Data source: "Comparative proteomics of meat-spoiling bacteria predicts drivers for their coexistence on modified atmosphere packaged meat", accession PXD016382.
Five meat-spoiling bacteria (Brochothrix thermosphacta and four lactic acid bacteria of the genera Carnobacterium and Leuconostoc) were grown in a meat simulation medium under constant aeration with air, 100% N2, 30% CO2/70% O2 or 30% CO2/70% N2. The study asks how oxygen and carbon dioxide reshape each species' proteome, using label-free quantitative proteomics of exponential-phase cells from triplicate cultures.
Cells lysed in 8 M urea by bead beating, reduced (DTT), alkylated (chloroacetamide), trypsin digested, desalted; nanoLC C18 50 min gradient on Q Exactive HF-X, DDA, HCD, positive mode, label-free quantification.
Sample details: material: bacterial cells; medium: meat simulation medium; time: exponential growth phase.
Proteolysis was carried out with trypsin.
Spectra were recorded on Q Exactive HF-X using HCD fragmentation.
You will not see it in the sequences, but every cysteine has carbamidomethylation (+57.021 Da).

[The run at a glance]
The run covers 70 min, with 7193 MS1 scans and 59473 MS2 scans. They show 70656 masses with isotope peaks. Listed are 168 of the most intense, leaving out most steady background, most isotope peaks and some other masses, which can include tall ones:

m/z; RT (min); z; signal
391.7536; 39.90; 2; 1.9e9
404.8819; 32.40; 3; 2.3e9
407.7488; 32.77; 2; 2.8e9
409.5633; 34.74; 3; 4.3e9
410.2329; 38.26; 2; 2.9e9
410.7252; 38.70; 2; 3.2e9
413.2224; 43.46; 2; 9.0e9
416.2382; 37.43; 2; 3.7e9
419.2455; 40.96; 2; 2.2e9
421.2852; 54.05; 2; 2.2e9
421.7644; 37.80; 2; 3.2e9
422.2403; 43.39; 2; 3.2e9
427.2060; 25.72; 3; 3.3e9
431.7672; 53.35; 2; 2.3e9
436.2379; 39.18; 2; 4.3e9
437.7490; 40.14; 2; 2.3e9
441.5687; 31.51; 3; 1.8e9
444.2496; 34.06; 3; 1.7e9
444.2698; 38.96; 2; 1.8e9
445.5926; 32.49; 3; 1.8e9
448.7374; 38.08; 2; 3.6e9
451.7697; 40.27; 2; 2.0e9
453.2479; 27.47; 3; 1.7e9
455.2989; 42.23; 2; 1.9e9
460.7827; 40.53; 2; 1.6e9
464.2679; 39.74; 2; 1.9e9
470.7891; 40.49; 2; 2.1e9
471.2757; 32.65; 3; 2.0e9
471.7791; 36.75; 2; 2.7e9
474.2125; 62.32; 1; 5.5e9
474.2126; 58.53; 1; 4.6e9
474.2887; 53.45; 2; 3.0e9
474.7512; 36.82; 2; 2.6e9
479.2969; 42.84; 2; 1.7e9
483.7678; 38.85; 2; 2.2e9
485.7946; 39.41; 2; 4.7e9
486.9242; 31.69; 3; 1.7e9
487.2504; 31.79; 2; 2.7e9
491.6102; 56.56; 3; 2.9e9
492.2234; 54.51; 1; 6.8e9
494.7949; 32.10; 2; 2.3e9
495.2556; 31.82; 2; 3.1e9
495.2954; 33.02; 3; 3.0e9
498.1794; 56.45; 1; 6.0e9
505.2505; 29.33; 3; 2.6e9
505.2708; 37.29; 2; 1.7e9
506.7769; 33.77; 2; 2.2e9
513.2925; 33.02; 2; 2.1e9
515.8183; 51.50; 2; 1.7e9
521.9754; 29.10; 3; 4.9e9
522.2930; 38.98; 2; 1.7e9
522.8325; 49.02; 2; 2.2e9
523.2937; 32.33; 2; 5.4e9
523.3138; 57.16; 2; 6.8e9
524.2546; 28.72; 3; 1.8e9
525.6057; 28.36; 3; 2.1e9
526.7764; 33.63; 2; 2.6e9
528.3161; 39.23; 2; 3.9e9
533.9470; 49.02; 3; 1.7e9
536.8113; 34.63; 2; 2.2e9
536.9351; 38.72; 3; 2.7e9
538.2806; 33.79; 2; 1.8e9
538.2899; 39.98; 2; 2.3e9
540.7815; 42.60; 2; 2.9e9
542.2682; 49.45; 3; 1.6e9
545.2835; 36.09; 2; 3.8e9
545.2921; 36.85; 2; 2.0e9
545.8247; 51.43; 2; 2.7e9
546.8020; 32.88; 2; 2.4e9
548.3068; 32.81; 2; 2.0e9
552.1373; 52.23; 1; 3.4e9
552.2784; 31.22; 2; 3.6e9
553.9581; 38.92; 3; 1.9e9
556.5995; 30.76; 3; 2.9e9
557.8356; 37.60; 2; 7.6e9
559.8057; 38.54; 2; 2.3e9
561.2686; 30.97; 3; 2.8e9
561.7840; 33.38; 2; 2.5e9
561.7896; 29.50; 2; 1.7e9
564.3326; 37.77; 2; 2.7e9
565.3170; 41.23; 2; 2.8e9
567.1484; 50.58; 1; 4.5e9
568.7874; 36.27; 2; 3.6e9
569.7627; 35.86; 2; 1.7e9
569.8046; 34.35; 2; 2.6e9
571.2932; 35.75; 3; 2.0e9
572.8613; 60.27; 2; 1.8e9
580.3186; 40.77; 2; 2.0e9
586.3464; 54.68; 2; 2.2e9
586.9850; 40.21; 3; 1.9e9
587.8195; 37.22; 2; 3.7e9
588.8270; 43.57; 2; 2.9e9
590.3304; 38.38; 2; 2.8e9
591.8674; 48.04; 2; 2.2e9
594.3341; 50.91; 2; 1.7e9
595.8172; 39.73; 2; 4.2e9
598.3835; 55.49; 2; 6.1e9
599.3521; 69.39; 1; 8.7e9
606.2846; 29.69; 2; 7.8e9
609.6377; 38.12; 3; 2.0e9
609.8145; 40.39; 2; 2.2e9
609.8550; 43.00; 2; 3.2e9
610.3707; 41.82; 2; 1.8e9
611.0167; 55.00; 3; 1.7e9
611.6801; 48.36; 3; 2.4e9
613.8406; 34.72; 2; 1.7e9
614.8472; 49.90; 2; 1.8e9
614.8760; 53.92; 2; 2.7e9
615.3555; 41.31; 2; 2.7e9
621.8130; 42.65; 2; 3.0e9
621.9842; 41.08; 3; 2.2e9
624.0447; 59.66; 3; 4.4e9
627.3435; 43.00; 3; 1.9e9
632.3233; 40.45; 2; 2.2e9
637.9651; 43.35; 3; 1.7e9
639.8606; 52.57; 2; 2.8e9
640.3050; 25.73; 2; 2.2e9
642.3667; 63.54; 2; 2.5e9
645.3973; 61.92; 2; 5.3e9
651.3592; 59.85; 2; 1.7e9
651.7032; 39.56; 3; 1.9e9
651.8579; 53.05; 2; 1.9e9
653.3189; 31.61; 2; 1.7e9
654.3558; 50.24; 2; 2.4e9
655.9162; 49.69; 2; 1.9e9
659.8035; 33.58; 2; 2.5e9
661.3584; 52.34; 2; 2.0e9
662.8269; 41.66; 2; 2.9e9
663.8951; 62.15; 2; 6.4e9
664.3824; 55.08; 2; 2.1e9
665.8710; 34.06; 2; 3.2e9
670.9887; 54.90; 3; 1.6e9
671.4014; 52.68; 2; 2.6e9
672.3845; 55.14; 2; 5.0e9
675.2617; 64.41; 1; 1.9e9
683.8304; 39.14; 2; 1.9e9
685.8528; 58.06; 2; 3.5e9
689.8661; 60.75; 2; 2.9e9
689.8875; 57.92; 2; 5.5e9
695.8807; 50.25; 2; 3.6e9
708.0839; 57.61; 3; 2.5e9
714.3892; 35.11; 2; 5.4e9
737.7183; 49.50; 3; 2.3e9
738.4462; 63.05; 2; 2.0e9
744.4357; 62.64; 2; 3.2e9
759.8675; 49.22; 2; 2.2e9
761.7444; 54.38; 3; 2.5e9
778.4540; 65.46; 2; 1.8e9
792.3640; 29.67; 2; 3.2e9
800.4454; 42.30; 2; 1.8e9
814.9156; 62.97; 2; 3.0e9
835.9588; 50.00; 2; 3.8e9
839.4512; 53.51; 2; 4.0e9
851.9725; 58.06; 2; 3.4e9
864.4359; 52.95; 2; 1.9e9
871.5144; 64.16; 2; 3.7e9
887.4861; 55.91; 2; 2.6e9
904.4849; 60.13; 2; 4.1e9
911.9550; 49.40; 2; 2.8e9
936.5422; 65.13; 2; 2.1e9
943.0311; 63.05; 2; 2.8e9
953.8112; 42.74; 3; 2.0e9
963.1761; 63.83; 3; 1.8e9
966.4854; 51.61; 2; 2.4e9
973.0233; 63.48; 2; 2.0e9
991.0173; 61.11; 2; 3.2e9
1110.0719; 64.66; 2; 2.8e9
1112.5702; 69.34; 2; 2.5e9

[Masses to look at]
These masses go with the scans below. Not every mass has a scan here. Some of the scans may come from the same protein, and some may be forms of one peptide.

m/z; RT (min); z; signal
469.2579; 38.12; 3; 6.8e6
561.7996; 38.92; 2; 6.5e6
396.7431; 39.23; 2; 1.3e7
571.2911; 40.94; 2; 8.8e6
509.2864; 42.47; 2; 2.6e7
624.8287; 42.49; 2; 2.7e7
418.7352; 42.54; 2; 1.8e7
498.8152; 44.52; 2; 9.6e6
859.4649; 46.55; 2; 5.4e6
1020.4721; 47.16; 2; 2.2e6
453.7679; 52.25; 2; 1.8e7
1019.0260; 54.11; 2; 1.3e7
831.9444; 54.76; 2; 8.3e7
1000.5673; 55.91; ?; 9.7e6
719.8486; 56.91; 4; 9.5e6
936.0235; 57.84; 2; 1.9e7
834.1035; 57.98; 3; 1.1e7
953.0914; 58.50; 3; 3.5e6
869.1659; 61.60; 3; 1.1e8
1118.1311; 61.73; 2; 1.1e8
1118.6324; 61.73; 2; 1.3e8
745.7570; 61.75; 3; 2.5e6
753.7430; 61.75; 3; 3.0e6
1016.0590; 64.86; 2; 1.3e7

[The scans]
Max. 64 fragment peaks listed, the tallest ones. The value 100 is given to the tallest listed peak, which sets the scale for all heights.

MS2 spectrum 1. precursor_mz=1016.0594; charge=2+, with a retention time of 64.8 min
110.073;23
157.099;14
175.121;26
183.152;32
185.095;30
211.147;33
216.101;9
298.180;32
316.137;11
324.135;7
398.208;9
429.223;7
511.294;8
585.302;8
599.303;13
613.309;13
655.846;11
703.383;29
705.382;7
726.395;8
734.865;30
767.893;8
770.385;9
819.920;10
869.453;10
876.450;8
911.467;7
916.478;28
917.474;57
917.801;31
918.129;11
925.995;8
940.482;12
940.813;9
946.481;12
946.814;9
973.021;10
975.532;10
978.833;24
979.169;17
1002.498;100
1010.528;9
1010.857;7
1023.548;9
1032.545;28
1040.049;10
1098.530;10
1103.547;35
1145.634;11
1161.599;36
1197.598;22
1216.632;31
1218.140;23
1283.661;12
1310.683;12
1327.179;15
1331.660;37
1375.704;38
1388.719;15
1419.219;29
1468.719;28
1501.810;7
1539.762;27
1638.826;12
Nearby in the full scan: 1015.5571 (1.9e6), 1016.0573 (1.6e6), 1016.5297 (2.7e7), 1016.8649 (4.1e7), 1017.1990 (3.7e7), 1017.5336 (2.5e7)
Hits: {"NTLSLLNEIGVETVDLSGR picked at isotope +1": "probable, 90%"}
From: Isopentenyl-diphosphate delta-isomerase (fni, A0A5F0MF57)
Identified fragments: 175.12 (y1) | 876.45 (y8) | 975.53 (y9) | 1032.55 (y10) | 1145.63 (y11) | 1388.72 (y13) | 1501.81 (y14) | 216.10 (b2) | 398.21 (b4-H2O) | 511.29 (b5-H2O)

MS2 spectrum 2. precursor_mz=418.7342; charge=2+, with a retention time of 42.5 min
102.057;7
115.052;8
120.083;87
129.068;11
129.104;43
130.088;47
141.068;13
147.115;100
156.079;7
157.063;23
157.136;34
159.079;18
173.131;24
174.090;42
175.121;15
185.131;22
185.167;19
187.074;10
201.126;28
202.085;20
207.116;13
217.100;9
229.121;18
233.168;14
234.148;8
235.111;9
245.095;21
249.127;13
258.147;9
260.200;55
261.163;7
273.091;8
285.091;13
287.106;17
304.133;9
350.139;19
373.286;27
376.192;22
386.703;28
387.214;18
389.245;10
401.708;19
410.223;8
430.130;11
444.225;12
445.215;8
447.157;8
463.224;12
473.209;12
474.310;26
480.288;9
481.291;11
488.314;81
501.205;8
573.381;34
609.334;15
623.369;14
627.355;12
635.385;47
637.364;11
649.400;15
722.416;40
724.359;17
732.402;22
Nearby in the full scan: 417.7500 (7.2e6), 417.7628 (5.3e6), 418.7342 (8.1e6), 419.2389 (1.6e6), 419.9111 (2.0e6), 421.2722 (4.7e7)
Hits: {"NSFDIIK": "secure, 99%"}
From: Isopentenyl-diphosphate delta-isomerase (fni, A0A5F0MF57)
Identified fragments: 147.12 (y1) | 260.20 (y2) | 373.29 (y3) | 488.31 (y4) | 635.39 (y5) | 722.42 (y6) | 202.09 (b2) | 129.10 (y1-H2O) | 130.09 (y1-NH3) | 447.16 (b4-NH3) | 174.09 (a2) | 410.22 (parent-NH3 2+) | 201.13 (internal-DI-CO) | 207.12 (internal-SF-CO) | 217.10 (internal-SF-H2O) | 229.12 (internal-DI) | 235.11 (internal-SF) | 350.14 (internal-SFD) | 376.19 (internal-FDI) | 463.22 (internal-SFDI) | 120.08 (immonium F)

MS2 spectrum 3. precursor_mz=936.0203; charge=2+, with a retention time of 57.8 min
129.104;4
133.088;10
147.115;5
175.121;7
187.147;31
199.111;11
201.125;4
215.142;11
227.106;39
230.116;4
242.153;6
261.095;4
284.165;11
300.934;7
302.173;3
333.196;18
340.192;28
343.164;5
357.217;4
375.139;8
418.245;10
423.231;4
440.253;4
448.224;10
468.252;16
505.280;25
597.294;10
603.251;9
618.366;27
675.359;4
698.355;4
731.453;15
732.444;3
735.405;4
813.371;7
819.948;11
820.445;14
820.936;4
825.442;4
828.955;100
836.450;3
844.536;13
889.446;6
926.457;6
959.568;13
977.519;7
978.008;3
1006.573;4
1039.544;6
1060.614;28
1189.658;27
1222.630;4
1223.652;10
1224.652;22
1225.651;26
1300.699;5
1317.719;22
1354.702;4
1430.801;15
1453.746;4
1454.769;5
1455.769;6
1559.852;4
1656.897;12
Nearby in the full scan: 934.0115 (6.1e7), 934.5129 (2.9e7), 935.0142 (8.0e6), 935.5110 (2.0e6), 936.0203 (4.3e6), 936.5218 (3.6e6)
Hits: {"TLPELQETDLIISGSVR": "favoured, 65%", "TIPELQETDLIISGSVR": "outside chance, 30%"}
Mass alone cannot separate the I and L versions.
From: Isopentenyl-diphosphate delta-isomerase (fni, A0A5F0MF57)
Identified fragments under the best match: 175.12 (y1) | 418.25 (y4) | 505.28 (y5) | 618.37 (y6) | 731.45 (y7) | 844.54 (y8) | 959.57 (y9) | 1060.61 (y10) | 1189.66 (y11) | 1317.72 (y12) | 1430.80 (y13) | 1559.85 (y14) | 1656.90 (y15) | 828.96 (y15 2+) | 215.14 (b2) | 1300.70 (y12-NH3) | 819.95 (y15-H2O 2+) | 820.45 (y15-NH3 2+) | 423.23 (b4-H2O) | 187.15 (a2) | 199.11 (internal-PE-CO) | 201.13 (internal-IS) | 227.11 (internal-PE) | 242.15 (internal-LQ) | 340.19 (internal-LPE) | 468.25 (internal-PELQ) | 597.29 (internal-PELQE)

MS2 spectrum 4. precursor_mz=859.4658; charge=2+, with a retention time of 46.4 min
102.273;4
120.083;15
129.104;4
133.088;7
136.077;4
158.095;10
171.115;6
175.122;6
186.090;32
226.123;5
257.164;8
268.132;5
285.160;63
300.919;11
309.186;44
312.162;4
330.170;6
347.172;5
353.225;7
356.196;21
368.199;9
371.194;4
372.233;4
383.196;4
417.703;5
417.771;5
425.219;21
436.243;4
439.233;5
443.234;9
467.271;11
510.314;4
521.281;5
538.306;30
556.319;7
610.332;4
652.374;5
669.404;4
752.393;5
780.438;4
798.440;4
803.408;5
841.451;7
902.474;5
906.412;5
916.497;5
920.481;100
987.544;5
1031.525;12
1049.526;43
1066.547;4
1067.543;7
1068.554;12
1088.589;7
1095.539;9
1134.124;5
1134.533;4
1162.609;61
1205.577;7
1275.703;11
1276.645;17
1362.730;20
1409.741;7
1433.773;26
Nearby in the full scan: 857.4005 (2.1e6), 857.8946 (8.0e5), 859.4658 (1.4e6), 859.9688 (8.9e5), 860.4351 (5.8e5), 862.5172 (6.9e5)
Hits: {"NAVASILEPATNTTSTK": "secure, 99%"}
From: Foldase protein PrsA (prsA, A0A2R7ZZ56)
Identified fragments: 436.24 (y4) | 752.39 (y7) | 920.48 (y9) | 1049.53 (y10) | 1162.61 (y11) | 1275.70 (y12) | 1362.73 (y13) | 1433.77 (y14) | 186.09 (b2) | 285.16 (b3) | 356.20 (b4) | 443.23 (b5) | 556.32 (b6) | 669.40 (b7) | 798.44 (b8) | 129.10 (y1-H2O) | 902.47 (y9-H2O) | 1031.53 (y10-H2O) | 268.13 (b3-NH3) | 425.22 (b5-H2O) | 538.31 (b6-H2O) | 652.37 (b7-NH3) | 780.44 (b8-H2O) | 158.10 (a2) | 257.16 (a3) | 171.12 (internal-AV)

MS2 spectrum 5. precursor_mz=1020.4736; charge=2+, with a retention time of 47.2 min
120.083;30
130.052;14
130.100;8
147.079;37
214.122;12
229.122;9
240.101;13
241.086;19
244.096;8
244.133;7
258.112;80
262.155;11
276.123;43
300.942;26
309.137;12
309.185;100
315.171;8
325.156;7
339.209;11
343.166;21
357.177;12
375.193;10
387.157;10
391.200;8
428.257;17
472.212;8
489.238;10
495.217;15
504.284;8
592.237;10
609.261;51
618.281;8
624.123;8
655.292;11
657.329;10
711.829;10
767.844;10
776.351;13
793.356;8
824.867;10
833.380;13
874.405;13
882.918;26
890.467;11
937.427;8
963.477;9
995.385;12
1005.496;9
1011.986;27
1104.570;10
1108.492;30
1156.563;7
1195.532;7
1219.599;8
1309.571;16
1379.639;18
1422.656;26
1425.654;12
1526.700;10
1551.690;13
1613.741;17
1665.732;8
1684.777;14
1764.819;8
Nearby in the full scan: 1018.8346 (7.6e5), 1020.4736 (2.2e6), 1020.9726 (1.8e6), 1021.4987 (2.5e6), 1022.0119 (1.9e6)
Hits: {"GNHWNPSSDISNIENVEQ": "secure, 99%"}
From: Aromatic acid exporter family protein (MX635_04005, A0AAW8RBI2)
Identified fragments: 147.08 (y1) | 276.12 (y2) | 375.19 (y3) | 489.24 (y4) | 618.28 (y5) | 309.14 (b3) | 495.22 (b4) | 609.26 (b5) | 793.36 (b7) | 1108.49 (b10) | 1195.53 (b11) | 1309.57 (b12) | 655.29 (b12 2+) | 1422.66 (b13) | 711.83 (b13 2+) | 1551.69 (b14) | 776.35 (b14 2+) | 1665.73 (b15) | 833.38 (b15 2+) | 1764.82 (b16) | 882.92 (b16 2+) | 130.05 (y1-NH3) | 258.11 (y2-H2O) | 357.18 (y3-H2O) | 472.21 (y4-NH3) | 592.24 (b5-NH3) | 767.84 (b14-NH3 2+) | 824.87 (b15-NH3 2+) | 874.41 (b16-NH3 2+) | 214.12 (internal-NV) | 229.12 (internal-DI) | 244.10 (internal-EN) | 315.17 (internal-ISN) | 325.16 (internal-ENV-H2O) | 343.17 (internal-ENV) | 387.16 (internal-PSSD) | 428.26 (internal-ISNI)

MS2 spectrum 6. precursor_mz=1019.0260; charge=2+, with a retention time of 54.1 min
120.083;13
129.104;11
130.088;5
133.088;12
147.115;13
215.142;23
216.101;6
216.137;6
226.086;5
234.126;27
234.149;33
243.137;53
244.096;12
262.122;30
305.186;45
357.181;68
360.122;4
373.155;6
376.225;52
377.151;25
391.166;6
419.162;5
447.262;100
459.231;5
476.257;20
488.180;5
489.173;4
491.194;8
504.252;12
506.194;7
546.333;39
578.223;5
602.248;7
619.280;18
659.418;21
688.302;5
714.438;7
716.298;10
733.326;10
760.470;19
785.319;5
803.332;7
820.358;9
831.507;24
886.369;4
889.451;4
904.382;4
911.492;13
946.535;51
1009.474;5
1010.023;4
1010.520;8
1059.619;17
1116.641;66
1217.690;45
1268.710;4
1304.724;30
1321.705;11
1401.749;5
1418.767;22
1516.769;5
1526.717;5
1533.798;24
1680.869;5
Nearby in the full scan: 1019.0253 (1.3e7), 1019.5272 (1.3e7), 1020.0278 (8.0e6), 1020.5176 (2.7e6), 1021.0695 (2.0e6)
Hits: {"IENFDNSTGLDATLVAAASK": "secure, 99%"}
From: Foldase protein PrsA (prsA, A0A2R7ZZ56)
Identified fragments: 147.12 (y1) | 234.15 (y2) | 305.19 (y3) | 376.23 (y4) | 447.26 (y5) | 546.33 (y6) | 659.42 (y7) | 760.47 (y8) | 831.51 (y9) | 946.54 (y10) | 1059.62 (y11) | 1116.64 (y12) | 1217.69 (y13) | 1304.72 (y14) | 1418.77 (y15) | 1533.80 (y16) | 1680.87 (y17) | 243.14 (b2) | 357.18 (b3) | 504.25 (b4) | 619.28 (b5) | 733.33 (b6) | 820.36 (b7) | 129.10 (y1-H2O) | 130.09 (y1-NH3) | 216.14 (y2-H2O) | 1401.75 (y15-NH3) | 1516.77 (y16-NH3) | 889.45 (y18-NH3 2+) | 602.25 (b5-NH3) | 716.30 (b6-NH3) | 803.33 (b7-NH3) | 904.38 (b8-NH3) | 215.14 (a2) | 476.26 (a4) | 1010.02 (parent-H2O 2+) | 1010.52 (parent-NH3 2+) | 216.10 (internal-EN-CO) | 226.09 (internal-EN-H2O) | 234.13 (internal-NF-CO) | 244.10 (internal-EN) | 262.12 (internal-NF) | 373.16 (internal-ENF-H2O) | 377.15 (internal-NFD) | 391.17 (internal-ENF) | 491.19 (internal-NFDN) | 506.19 (internal-ENFD) | 120.08 (immonium F)

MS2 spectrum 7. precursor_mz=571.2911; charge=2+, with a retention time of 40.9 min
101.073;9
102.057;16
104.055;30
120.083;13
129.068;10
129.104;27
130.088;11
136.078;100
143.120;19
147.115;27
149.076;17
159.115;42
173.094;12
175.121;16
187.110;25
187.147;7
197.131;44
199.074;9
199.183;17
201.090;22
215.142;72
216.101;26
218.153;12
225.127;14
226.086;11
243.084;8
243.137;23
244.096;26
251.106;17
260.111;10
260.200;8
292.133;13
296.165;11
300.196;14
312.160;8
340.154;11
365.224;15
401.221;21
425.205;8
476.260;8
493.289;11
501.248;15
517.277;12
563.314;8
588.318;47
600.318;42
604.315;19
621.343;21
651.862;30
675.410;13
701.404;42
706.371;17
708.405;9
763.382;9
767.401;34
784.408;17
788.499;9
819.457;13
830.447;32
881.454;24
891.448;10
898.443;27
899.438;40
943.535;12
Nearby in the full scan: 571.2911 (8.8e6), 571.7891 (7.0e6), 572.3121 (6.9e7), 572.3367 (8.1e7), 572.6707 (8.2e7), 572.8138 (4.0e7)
Hits: {"EIDYQQFAK": "probable, 90%"}
From: Isopentenyl-diphosphate delta-isomerase (fni, A0A5F0MF57)
Identified fragments: 147.12 (y1) | 218.15 (y2) | 365.22 (y3) | 621.34 (y5) | 784.41 (y6) | 899.44 (y7) | 243.14 (b2) | 129.10 (y1-H2O) | 130.09 (y1-NH3) | 476.26 (y4-NH3) | 604.32 (y5-NH3) | 225.13 (b2-H2O) | 340.15 (b3-H2O) | 102.06 (a1) | 215.14 (a2) | 101.07 (immonium Q) | 120.08 (immonium F) | 136.08 (immonium Y)
Another precursor seems to contribute: RASEGVYQITLDTEK (3+), giving 501.25 (b5) | 600.32 (b6) | 706.37 (y6) | 763.38 (b7) | 819.46 (y7) | 891.45 (b8)

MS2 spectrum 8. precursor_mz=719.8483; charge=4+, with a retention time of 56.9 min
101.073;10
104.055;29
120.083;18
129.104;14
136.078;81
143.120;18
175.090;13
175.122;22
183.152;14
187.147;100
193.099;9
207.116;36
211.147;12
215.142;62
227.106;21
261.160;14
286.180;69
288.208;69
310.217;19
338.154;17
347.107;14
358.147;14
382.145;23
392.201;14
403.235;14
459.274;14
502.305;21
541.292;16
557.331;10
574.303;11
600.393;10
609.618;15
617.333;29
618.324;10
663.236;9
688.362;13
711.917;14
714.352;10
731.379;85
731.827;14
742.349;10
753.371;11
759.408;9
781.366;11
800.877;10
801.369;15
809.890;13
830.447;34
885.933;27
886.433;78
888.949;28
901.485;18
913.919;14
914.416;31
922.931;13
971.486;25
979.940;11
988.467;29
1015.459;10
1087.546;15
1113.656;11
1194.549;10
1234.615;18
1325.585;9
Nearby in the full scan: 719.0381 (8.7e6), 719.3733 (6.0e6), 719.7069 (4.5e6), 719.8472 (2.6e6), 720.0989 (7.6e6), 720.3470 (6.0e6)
Hits: {"QSDYDALAFVHHSFPEMAVNDVDIR": "probable, 90%"}
From: Isopentenyl-diphosphate delta-isomerase (fni, A0A5F0MF57)
Identified fragments: 175.12 (y1) | 288.21 (y2) | 403.24 (y3) | 502.31 (y4) | 617.33 (y5) | 731.38 (y6) | 830.45 (y7) | 901.49 (y8) | 922.93 (b16 2+) | 714.35 (y6-NH3) | 663.24 (b6-NH3) | 800.88 (b14-H2O 2+) | 801.37 (b14-NH3 2+) | 913.92 (b16-H2O 2+) | 914.42 (b16-NH3 2+) | 979.94 (b17-NH3 2+) | 1015.46 (b18-NH3 2+) | 101.07 (a1) | 358.15 (internal-PEM) | 104.06 (immonium M) | 120.08 (immonium F) | 136.08 (immonium Y)

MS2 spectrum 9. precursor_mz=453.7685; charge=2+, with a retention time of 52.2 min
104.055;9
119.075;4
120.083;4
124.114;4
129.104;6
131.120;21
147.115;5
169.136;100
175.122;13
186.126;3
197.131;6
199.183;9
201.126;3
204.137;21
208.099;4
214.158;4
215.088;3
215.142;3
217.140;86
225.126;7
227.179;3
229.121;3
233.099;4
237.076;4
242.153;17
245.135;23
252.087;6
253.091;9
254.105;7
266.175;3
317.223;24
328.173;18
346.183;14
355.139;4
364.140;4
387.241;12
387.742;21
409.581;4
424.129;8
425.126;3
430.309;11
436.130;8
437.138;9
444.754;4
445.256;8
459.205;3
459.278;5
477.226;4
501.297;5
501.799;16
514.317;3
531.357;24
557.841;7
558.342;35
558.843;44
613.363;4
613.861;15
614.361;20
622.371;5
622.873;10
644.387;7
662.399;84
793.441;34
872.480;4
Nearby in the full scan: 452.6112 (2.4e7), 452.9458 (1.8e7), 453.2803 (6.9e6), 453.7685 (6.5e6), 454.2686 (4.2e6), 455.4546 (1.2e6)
Hits: {"LMMTLLGK": "secure, 99%"}
From: Isopentenyl-diphosphate delta-isomerase (fni, A0A5F0MF57)
Identified fragments: 147.12 (y1) | 204.14 (y2) | 317.22 (y3) | 430.31 (y4) | 531.36 (y5) | 662.40 (y6) | 793.44 (y7) | 245.14 (b2) | 477.23 (b4) | 129.10 (y1-H2O) | 186.13 (y2-H2O) | 644.39 (y6-H2O) | 217.14 (a2) | 445.26 (parent-NH3 2+) | 197.13 (internal-TL-H2O) | 199.18 (internal-LL-CO) | 215.09 (internal-MT-H2O) | 215.14 (internal-TL) | 227.18 (internal-LL) | 233.10 (internal-MT) | 328.17 (internal-MTL-H2O) | 346.18 (internal-MTL) | 364.14 (internal-MMT) | 104.06 (immonium M)

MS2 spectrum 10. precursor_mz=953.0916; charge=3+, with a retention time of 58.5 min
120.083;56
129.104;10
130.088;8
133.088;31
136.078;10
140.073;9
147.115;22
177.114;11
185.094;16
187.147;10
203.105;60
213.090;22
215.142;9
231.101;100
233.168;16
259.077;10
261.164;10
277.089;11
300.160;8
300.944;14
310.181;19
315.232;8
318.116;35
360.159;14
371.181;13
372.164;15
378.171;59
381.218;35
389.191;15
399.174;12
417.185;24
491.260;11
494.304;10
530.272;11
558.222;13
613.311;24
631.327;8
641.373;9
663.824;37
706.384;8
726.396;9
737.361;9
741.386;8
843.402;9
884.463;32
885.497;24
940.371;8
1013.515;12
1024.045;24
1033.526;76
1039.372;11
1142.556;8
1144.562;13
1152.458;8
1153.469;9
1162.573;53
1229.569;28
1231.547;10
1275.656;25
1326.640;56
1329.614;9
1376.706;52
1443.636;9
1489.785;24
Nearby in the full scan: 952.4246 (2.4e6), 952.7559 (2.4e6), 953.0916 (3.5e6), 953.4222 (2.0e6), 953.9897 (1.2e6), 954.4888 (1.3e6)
Hits: {"EINMCPMNFFEDQLTGCEIESHR": "outside chance, 30%"}
Identified fragments: 1329.61 (y11) | 215.14 (a2) | 120.08 (immonium F)

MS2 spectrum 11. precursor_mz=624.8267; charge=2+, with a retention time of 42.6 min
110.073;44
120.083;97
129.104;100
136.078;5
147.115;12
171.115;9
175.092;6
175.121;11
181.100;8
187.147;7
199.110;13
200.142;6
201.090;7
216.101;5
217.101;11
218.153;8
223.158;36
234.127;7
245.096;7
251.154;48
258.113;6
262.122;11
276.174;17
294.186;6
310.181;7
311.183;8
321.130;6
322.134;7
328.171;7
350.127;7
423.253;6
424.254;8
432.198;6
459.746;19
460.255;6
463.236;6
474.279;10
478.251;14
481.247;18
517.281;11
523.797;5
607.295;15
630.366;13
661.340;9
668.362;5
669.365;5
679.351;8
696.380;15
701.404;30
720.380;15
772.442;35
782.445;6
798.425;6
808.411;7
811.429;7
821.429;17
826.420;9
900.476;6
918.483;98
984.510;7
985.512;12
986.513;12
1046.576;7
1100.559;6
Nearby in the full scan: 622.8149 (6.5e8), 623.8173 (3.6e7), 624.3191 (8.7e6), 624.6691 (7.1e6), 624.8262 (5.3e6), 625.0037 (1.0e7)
Hits: {"GGTNFAAIENVR": "secure, 99%"}
From: Isopentenyl-diphosphate delta-isomerase (fni, A0A5F0MF57)
Identified fragments: 175.12 (y1) | 517.28 (y4) | 630.37 (y5) | 701.40 (y6) | 772.44 (y7) | 216.10 (b3) | 120.08 (immonium F)
Another precursor seems to contribute: HLTEPTFKPTIEAMTR (3+), giving 251.15 (b2) | 478.25 (y4) | 481.25 (b4) | 607.30 (y5) | 679.35 (b6) | 720.38 (y6) | 821.43 (y7) | 826.42 (b7) | 918.48 (y8) | 1046.58 (y9)

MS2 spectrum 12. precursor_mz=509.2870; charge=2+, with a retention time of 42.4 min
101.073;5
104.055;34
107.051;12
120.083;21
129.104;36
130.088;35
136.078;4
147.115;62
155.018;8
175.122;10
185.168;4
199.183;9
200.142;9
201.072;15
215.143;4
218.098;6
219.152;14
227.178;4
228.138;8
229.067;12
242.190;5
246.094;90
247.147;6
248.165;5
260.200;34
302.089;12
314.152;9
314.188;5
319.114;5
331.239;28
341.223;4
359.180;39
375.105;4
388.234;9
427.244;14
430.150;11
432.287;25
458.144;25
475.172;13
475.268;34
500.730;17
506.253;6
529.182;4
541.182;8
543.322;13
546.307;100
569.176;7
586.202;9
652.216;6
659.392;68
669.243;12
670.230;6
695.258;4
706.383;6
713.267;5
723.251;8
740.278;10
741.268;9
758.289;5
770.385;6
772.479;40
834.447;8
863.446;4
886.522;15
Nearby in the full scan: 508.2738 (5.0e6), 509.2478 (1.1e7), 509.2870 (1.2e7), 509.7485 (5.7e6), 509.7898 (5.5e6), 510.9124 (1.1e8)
Hits: {"MNLLASGGVR": "secure, 99%"}
From: Isopentenyl-diphosphate delta-isomerase (fni, A0A5F0MF57)
Identified fragments: 175.12 (y1) | 388.23 (y4) | 475.27 (y5) | 546.31 (y6) | 659.39 (y7) | 772.48 (y8) | 886.52 (y9) | 246.09 (b2) | 359.18 (b3) | 314.19 (y3-NH3) | 229.07 (b2-NH3) | 218.10 (a2) | 199.18 (internal-LL-CO) | 200.14 (internal-NL-CO) | 227.18 (internal-LL) | 228.14 (internal-NL) | 341.22 (internal-NLL) | 104.06 (immonium M)

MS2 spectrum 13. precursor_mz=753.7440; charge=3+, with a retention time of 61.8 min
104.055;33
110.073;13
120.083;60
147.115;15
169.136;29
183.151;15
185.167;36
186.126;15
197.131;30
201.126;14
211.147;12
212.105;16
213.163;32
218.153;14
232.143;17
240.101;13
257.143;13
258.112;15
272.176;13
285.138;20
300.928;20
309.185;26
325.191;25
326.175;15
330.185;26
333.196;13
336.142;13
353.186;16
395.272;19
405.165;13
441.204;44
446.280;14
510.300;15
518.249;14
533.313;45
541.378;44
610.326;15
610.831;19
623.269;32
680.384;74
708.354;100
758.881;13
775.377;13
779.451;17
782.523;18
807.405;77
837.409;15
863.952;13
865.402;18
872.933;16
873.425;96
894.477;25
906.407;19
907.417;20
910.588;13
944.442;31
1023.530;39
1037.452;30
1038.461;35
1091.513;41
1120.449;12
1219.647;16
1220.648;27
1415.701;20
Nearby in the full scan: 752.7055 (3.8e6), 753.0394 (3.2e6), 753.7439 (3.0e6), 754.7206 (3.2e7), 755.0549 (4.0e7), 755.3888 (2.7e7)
Hits: {"EQIIDEIVADQAQLQPILAK, carrying an aluminium ion in place of three protons (+23.958 Da) at an undetermined site": "uncertain, 40%"}
From: Foldase protein PrsA (prsA, A0A2R7ZZ56), if the peptide is right
Identified fragments: 147.12 (y1) | 218.15 (y2) | 541.38 (y5) | 782.52 (y7) | 910.59 (y8) | 258.11 (b2) | 623.27 (b5) | 865.40 (b7) | 201.13 (y2-NH3) | 240.10 (b2-H2O) | 353.19 (b3-H2O) | 837.41 (a7)

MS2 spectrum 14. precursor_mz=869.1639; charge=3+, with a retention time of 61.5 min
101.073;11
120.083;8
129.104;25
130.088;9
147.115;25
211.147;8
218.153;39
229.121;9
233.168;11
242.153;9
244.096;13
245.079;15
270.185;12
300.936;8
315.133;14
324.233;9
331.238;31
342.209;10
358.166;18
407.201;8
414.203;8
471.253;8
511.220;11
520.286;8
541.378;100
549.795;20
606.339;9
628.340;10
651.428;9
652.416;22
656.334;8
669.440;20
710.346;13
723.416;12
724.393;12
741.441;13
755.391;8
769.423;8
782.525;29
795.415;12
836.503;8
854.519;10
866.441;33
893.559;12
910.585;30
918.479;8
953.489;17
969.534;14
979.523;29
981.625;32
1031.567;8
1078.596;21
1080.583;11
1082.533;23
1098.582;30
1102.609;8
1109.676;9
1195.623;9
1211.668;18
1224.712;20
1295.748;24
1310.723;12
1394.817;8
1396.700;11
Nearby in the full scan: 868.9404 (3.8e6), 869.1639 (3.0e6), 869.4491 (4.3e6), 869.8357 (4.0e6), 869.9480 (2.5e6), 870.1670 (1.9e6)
Hits: {"ELKEQIIDEIVADQAQLQPILAK": "secure, 99%"}
From: Foldase protein PrsA (prsA, A0A2R7ZZ56)
Identified fragments: 147.12 (y1) | 218.15 (y2) | 331.24 (y3) | 541.38 (y5) | 669.44 (y6) | 782.53 (y7) | 910.59 (y8) | 981.63 (y9) | 1109.68 (y10) | 1224.71 (y11) | 1295.75 (y12) | 1394.82 (y13) | 628.34 (b5) | 969.53 (b8) | 1098.58 (b9) | 549.80 (b9 2+) | 1211.67 (b10) | 606.34 (b10 2+) | 129.10 (y1-H2O) | 130.09 (y1-NH3) | 652.42 (y6-NH3) | 893.56 (y8-NH3) | 723.42 (b6-H2O) | 724.39 (b6-NH3) | 836.50 (b7-H2O) | 211.15 (internal-PI) | 229.12 (internal-ID) | 242.15 (internal-QI) | 244.10 (internal-DQ) | 245.08 (internal-DE) | 315.13 (internal-ADQ) | 324.23 (internal-PIL) | 342.21 (internal-IID) | 358.17 (internal-IDE) | 414.20 (internal-VADQ) | 471.25 (internal-IIDE) | 101.07 (immonium Q)

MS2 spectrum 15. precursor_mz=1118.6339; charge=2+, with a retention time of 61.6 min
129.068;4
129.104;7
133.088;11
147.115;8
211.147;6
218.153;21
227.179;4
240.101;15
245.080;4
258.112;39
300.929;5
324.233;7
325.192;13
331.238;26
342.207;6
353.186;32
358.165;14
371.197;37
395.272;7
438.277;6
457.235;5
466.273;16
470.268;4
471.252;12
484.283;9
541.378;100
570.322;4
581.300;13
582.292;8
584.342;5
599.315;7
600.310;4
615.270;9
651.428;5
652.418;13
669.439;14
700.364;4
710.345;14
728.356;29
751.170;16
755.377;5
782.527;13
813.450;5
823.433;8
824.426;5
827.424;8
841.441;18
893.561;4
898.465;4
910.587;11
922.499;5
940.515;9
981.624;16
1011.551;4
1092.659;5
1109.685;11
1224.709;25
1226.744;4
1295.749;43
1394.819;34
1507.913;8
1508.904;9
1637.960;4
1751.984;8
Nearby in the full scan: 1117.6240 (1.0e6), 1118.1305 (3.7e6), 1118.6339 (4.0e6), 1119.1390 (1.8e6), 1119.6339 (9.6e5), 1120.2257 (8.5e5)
Hits: {"EQIIDEIVADQAQLQPILAK picked at isotope +1": "secure, 99%"}
From: Foldase protein PrsA (prsA, A0A2R7ZZ56)
Identified fragments: 147.12 (y1) | 218.15 (y2) | 331.24 (y3) | 541.38 (y5) | 669.44 (y6) | 782.53 (y7) | 910.59 (y8) | 981.62 (y9) | 1109.69 (y10) | 1224.71 (y11) | 1295.75 (y12) | 1394.82 (y13) | 1507.91 (y14) | 1751.98 (y16) | 258.11 (b2) | 371.20 (b3) | 484.28 (b4) | 599.32 (b5) | 728.36 (b6) | 841.44 (b7) | 940.52 (b8) | 1011.55 (b9) | 129.10 (y1-H2O) | 652.42 (y6-NH3) | 893.56 (y8-NH3) | 1092.66 (y10-NH3) | 240.10 (b2-H2O) | 353.19 (b3-H2O) | 466.27 (b4-H2O) | 581.30 (b5-H2O) | 710.35 (b6-H2O) | 823.43 (b7-H2O) | 922.50 (b8-H2O) | 700.36 (a6) | 813.45 (a7) | 211.15 (internal-PI) | 227.18 (internal-II) | 245.08 (internal-DE) | 324.23 (internal-PIL) | 342.21 (internal-IID) | 358.17 (internal-IDE) | 395.27 (internal-PILA) | 457.24 (internal-DEIV) | 470.27 (internal-QIID) | 471.25 (internal-IIDE) | 1508.90 (y14 isotope)

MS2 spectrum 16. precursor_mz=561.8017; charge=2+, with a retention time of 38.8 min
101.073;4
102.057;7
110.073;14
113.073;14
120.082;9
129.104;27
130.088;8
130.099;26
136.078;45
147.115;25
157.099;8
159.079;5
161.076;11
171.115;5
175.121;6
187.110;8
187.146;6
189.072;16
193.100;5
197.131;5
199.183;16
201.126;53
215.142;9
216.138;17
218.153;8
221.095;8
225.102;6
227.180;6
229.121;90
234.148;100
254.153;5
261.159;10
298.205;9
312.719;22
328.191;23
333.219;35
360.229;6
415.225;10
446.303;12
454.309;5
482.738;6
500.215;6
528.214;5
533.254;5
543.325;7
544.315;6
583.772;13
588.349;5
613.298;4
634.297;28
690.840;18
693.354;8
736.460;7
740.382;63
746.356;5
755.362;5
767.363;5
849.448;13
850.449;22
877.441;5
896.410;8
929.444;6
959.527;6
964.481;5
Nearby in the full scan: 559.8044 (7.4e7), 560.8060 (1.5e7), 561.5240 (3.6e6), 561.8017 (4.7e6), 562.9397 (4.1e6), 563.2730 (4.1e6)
Hits: {"YGNSLDIVNK": "probable, 90%"}
From: Uncharacterized protein (CKN69_01120, A0A7Z8G5J6)
Identified fragments: 147.12 (y1) | 261.16 (y2) | 360.23 (y3) | 959.53 (y9) | 221.10 (b2) | 129.10 (y1-H2O) | 130.09 (y1-NH3) | 193.10 (a2) | 136.08 (immonium Y)

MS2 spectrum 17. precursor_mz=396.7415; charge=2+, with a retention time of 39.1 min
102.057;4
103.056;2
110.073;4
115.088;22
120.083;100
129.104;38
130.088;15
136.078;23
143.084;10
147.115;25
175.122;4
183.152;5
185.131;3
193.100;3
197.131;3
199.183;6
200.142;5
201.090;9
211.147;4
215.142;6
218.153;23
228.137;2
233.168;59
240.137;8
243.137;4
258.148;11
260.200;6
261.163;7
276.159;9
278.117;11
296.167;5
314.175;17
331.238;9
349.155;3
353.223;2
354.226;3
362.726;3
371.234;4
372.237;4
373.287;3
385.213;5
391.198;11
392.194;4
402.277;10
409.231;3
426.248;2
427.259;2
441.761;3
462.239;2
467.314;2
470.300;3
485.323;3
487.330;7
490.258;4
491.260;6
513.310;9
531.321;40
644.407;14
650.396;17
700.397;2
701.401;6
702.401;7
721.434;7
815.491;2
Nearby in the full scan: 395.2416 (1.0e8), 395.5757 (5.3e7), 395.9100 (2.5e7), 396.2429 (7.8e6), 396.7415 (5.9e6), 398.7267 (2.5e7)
Hits: {"AAYNLLK": "secure, 98%"}
From: Aromatic acid exporter family protein (MX635_04005, A0AAW8RBI2)
Identified fragments: 147.12 (y1) | 260.20 (y2) | 373.29 (y3) | 487.33 (y4) | 650.40 (y5) | 721.43 (y6) | 143.08 (b2) | 129.10 (y1-H2O) | 130.09 (y1-NH3) | 470.30 (y4-NH3) | 115.09 (a2) | 349.16 (internal-AYN) | 462.24 (internal-AYNL) | 136.08 (immonium Y)
Another precursor seems to contribute: FIEALAK (2+), giving 218.15 (y2) | 261.16 (b2) | 331.24 (y3) | 402.28 (y4) | 531.32 (y5) | 644.41 (y6)

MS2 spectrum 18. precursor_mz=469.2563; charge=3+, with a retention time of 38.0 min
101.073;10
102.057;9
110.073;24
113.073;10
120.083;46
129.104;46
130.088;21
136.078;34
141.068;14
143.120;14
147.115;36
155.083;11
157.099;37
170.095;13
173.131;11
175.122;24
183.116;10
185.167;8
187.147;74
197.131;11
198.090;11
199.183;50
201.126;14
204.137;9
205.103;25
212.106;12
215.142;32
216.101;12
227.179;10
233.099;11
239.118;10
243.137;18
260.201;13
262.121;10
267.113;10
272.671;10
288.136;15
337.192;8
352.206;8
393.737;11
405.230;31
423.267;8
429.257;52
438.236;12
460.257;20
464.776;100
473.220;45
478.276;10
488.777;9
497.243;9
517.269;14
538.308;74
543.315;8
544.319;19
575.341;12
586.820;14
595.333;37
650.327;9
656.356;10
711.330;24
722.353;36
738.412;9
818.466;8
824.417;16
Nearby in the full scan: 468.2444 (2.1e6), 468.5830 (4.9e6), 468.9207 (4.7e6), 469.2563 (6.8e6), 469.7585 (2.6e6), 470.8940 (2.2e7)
Hits: {"GGTNFAAIENVRR picked at isotope +1": "secure, 99%"}
From: Isopentenyl-diphosphate delta-isomerase (fni, A0A5F0MF57)
Identified fragments: 175.12 (y1) | 272.67 (y4 2+) | 337.19 (y5 2+) | 393.74 (y6 2+) | 429.26 (y7 2+) | 464.78 (y8 2+) | 538.31 (y9 2+) | 595.33 (y10 2+) | 216.10 (b3) | 656.36 (y5-NH3) | 586.82 (y10-NH3 2+) | 198.09 (b3-H2O) | 102.06 (immonium E) | 120.08 (immonium F)

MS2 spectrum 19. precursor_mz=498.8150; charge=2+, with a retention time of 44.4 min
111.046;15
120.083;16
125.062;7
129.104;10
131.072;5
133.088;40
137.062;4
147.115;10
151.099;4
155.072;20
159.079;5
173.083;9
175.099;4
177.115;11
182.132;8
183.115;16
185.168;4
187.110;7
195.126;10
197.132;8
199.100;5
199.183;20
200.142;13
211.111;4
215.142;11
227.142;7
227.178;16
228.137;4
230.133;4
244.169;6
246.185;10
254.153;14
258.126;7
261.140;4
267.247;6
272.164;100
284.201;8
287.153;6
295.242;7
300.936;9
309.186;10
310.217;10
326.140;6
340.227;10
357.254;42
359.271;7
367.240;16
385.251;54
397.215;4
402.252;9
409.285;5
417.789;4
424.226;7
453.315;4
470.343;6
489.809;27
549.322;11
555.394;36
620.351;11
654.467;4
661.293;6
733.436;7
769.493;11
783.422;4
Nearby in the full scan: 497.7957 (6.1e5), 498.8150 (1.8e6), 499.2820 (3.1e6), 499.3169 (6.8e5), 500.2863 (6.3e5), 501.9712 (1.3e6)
Hits: {"QVDVPVIVK": "secure, 99%"}
From: Isopentenyl-diphosphate delta-isomerase (fni, A0A5F0MF57)
Identified fragments: 147.12 (y1) | 246.19 (y2) | 359.27 (y3) | 555.39 (y5) | 654.47 (y6) | 769.49 (y7) | 385.25 (y7 2+) | 228.14 (b2) | 129.10 (y1-H2O) | 211.11 (b2-NH3) | 326.14 (b3-NH3) | 424.23 (b4-H2O) | 620.35 (b6-H2O) | 733.44 (b7-H2O) | 200.14 (a2) | 489.81 (parent-H2O 2+) | 310.22 (internal-PVI) | 409.29 (internal-VPVI)

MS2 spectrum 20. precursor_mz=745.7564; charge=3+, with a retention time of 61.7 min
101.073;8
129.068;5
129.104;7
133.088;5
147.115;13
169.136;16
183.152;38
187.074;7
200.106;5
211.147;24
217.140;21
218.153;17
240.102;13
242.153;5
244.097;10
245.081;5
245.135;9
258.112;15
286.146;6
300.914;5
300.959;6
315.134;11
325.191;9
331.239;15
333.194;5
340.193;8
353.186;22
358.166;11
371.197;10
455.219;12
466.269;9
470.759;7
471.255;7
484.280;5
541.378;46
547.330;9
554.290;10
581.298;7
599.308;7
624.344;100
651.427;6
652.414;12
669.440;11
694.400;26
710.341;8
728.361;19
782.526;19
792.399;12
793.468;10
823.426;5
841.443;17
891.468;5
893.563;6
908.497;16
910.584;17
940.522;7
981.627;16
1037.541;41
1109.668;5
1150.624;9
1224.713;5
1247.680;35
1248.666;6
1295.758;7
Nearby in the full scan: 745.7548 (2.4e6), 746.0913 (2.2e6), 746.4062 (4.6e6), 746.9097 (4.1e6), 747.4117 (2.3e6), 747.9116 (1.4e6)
Relative to scan 14, this peptide measures about 370.22 Da lighter. Shared peaks include scan 14's y3, y5, y6, y7, y8, y9, y11 and y12. Moved by the same mass: that scan's b5 to 258.11 (b2 here), b8 to 599.31 (b5 here), b9 to 728.36 (b6 here), b10 to 841.44 (b7 here).
Hits: {"EQIIDEIVADQAQLQPILAK": "secure, 99%"}
From: Foldase protein PrsA (prsA, A0A2R7ZZ56)
Identified fragments: 147.12 (y1) | 218.15 (y2) | 331.24 (y3) | 541.38 (y5) | 669.44 (y6) | 782.53 (y7) | 910.58 (y8) | 981.63 (y9) | 1224.71 (y11) | 1295.76 (y12) | 258.11 (b2) | 371.20 (b3) | 484.28 (b4) | 599.31 (b5) | 728.36 (b6) | 841.44 (b7) | 129.10 (y1-H2O) | 652.41 (y6-NH3) | 893.56 (y8-NH3) | 240.10 (b2-H2O) | 353.19 (b3-H2O) | 466.27 (b4-H2O) | 581.30 (b5-H2O) | 710.34 (b6-H2O) | 823.43 (b7-H2O) | 286.15 (internal-VAD) | 315.13 (internal-ADQ) | 358.17 (internal-IDE) | 471.26 (internal-IIDE) | 101.07 (immonium Q)

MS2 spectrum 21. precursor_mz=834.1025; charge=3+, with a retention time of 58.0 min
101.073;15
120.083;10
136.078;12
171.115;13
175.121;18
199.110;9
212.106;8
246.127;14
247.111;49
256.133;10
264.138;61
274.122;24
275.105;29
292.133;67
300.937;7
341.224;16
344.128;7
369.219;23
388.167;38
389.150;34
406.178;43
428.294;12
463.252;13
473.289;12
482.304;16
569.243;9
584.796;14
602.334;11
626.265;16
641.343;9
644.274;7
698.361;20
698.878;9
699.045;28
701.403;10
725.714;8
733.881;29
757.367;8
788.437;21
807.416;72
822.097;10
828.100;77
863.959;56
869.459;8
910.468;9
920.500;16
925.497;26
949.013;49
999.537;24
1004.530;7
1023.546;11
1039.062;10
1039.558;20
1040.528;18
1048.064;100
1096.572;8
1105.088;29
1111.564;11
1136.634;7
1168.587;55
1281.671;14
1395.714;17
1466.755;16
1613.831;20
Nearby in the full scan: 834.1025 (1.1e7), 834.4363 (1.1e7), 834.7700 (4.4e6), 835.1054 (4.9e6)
Hits: {"QYNPTGLIFANLGADHSVENALR": "secure, 99%"}
From: Isopentenyl-diphosphate delta-isomerase (fni, A0A5F0MF57)
Identified fragments: 175.12 (y1) | 473.29 (y4) | 602.33 (y5) | 701.40 (y6) | 788.44 (y7) | 925.50 (y8) | 463.25 (y8 2+) | 1040.53 (y9) | 1111.56 (y10) | 1168.59 (y11) | 584.80 (y11 2+) | 1281.67 (y12) | 641.34 (y12 2+) | 1395.71 (y13) | 698.36 (y13 2+) | 1466.76 (y14) | 733.88 (y14 2+) | 1613.83 (y15) | 807.42 (y15 2+) | 863.96 (y16 2+) | 920.50 (y17 2+) | 949.01 (y18 2+) | 999.54 (y19 2+) | 1048.06 (y20 2+) | 699.05 (y20 3+) | 1105.09 (y21 2+) | 292.13 (b2) | 406.18 (b3) | 1039.06 (y20-H2O 2+) | 1039.56 (y20-NH3 2+) | 1096.57 (y21-NH3 2+) | 274.12 (b2-H2O) | 275.11 (b2-NH3) | 388.17 (b3-H2O) | 389.15 (b3-NH3) | 644.27 (b6-NH3) | 757.37 (b7-NH3) | 869.46 (b8-H2O) | 101.07 (a1) | 264.14 (a2) | 828.10 (parent-H2O 3+) | 171.12 (internal-GL) | 199.11 (internal-PT) | 212.11 (internal-NP) | 256.13 (internal-PTG) | 369.22 (internal-PTGL) | 482.30 (internal-PTGLI) | 120.08 (immonium F) | 136.08 (immonium Y)

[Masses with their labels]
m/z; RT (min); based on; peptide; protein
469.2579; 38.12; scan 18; GGTNFAAIENVRR picked at isotope +1; fni
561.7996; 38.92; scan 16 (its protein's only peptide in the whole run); YGNSLDIVNK; Uncharacterized protein (A0A7Z8G5J6) (rests on one peptide)
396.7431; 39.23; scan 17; AAYNLLK; Aromatic acid exporter family protein (A0AAW8RBI2)
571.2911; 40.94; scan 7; EIDYQQFAK; fni
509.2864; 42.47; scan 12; MNLLASGGVR; fni
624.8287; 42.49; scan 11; GGTNFAAIENVR; fni
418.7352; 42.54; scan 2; NSFDIIK; fni
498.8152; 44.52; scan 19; QVDVPVIVK; fni
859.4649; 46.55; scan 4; NAVASILEPATNTTSTK; prsA
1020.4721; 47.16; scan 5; GNHWNPSSDISNIENVEQ; Aromatic acid exporter family protein (A0AAW8RBI2)
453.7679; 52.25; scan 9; LMMTLLGK; fni
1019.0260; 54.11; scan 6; IENFDNSTGLDATLVAAASK; prsA
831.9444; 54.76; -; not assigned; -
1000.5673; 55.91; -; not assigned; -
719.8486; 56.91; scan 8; QSDYDALAFVHHSFPEMAVNDVDIR; fni
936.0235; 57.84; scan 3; TLPELQETDLIISGSVR (I or L uncertain); fni
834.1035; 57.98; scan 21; QYNPTGLIFANLGADHSVENALR; fni
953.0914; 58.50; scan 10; EINMCPMNFFEDQLTGCEIESHR (only a guess); -
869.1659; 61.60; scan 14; ELKEQIIDEIVADQAQLQPILAK; prsA
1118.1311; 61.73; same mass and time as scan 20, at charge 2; EQIIDEIVADQAQLQPILAK; prsA
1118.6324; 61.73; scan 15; EQIIDEIVADQAQLQPILAK picked at isotope +1; prsA
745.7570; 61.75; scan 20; EQIIDEIVADQAQLQPILAK; prsA
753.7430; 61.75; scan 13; EQIIDEIVADQAQLQPILAK with an aluminium ion in place of three protons (+23.958 Da); the site is not settled (only a guess); prsA, if the peptide is right
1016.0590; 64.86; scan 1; NTLSLLNEIGVETVDLSGR picked at isotope +1; fni

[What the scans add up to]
- Scans 1, 2, 3, 7, 8, 9, 11, 12, 18, 19 and 21: 11 peptides of Isopentenyl-diphosphate delta-isomerase (fni, A0A5F0MF57). These scans cover residues 23-47, 112-134, 176-184, 193-224, 253-269, 309-316, 318-334 and 341-349 of its 351 residues.
- Scans 4, 6, 14, 15 and 20: 4 peptides of Foldase protein PrsA (prsA, A0A2R7ZZ56). These scans cover residues 185-204, 241-263 and 279-295 of its 295 residues. Scan 13 may belong here too.
- Scans 5 and 17: 2 peptides of Aromatic acid exporter family protein (MX635_04005, A0AAW8RBI2). These scans cover residues 230-236 and 346-363 of its 363 residues.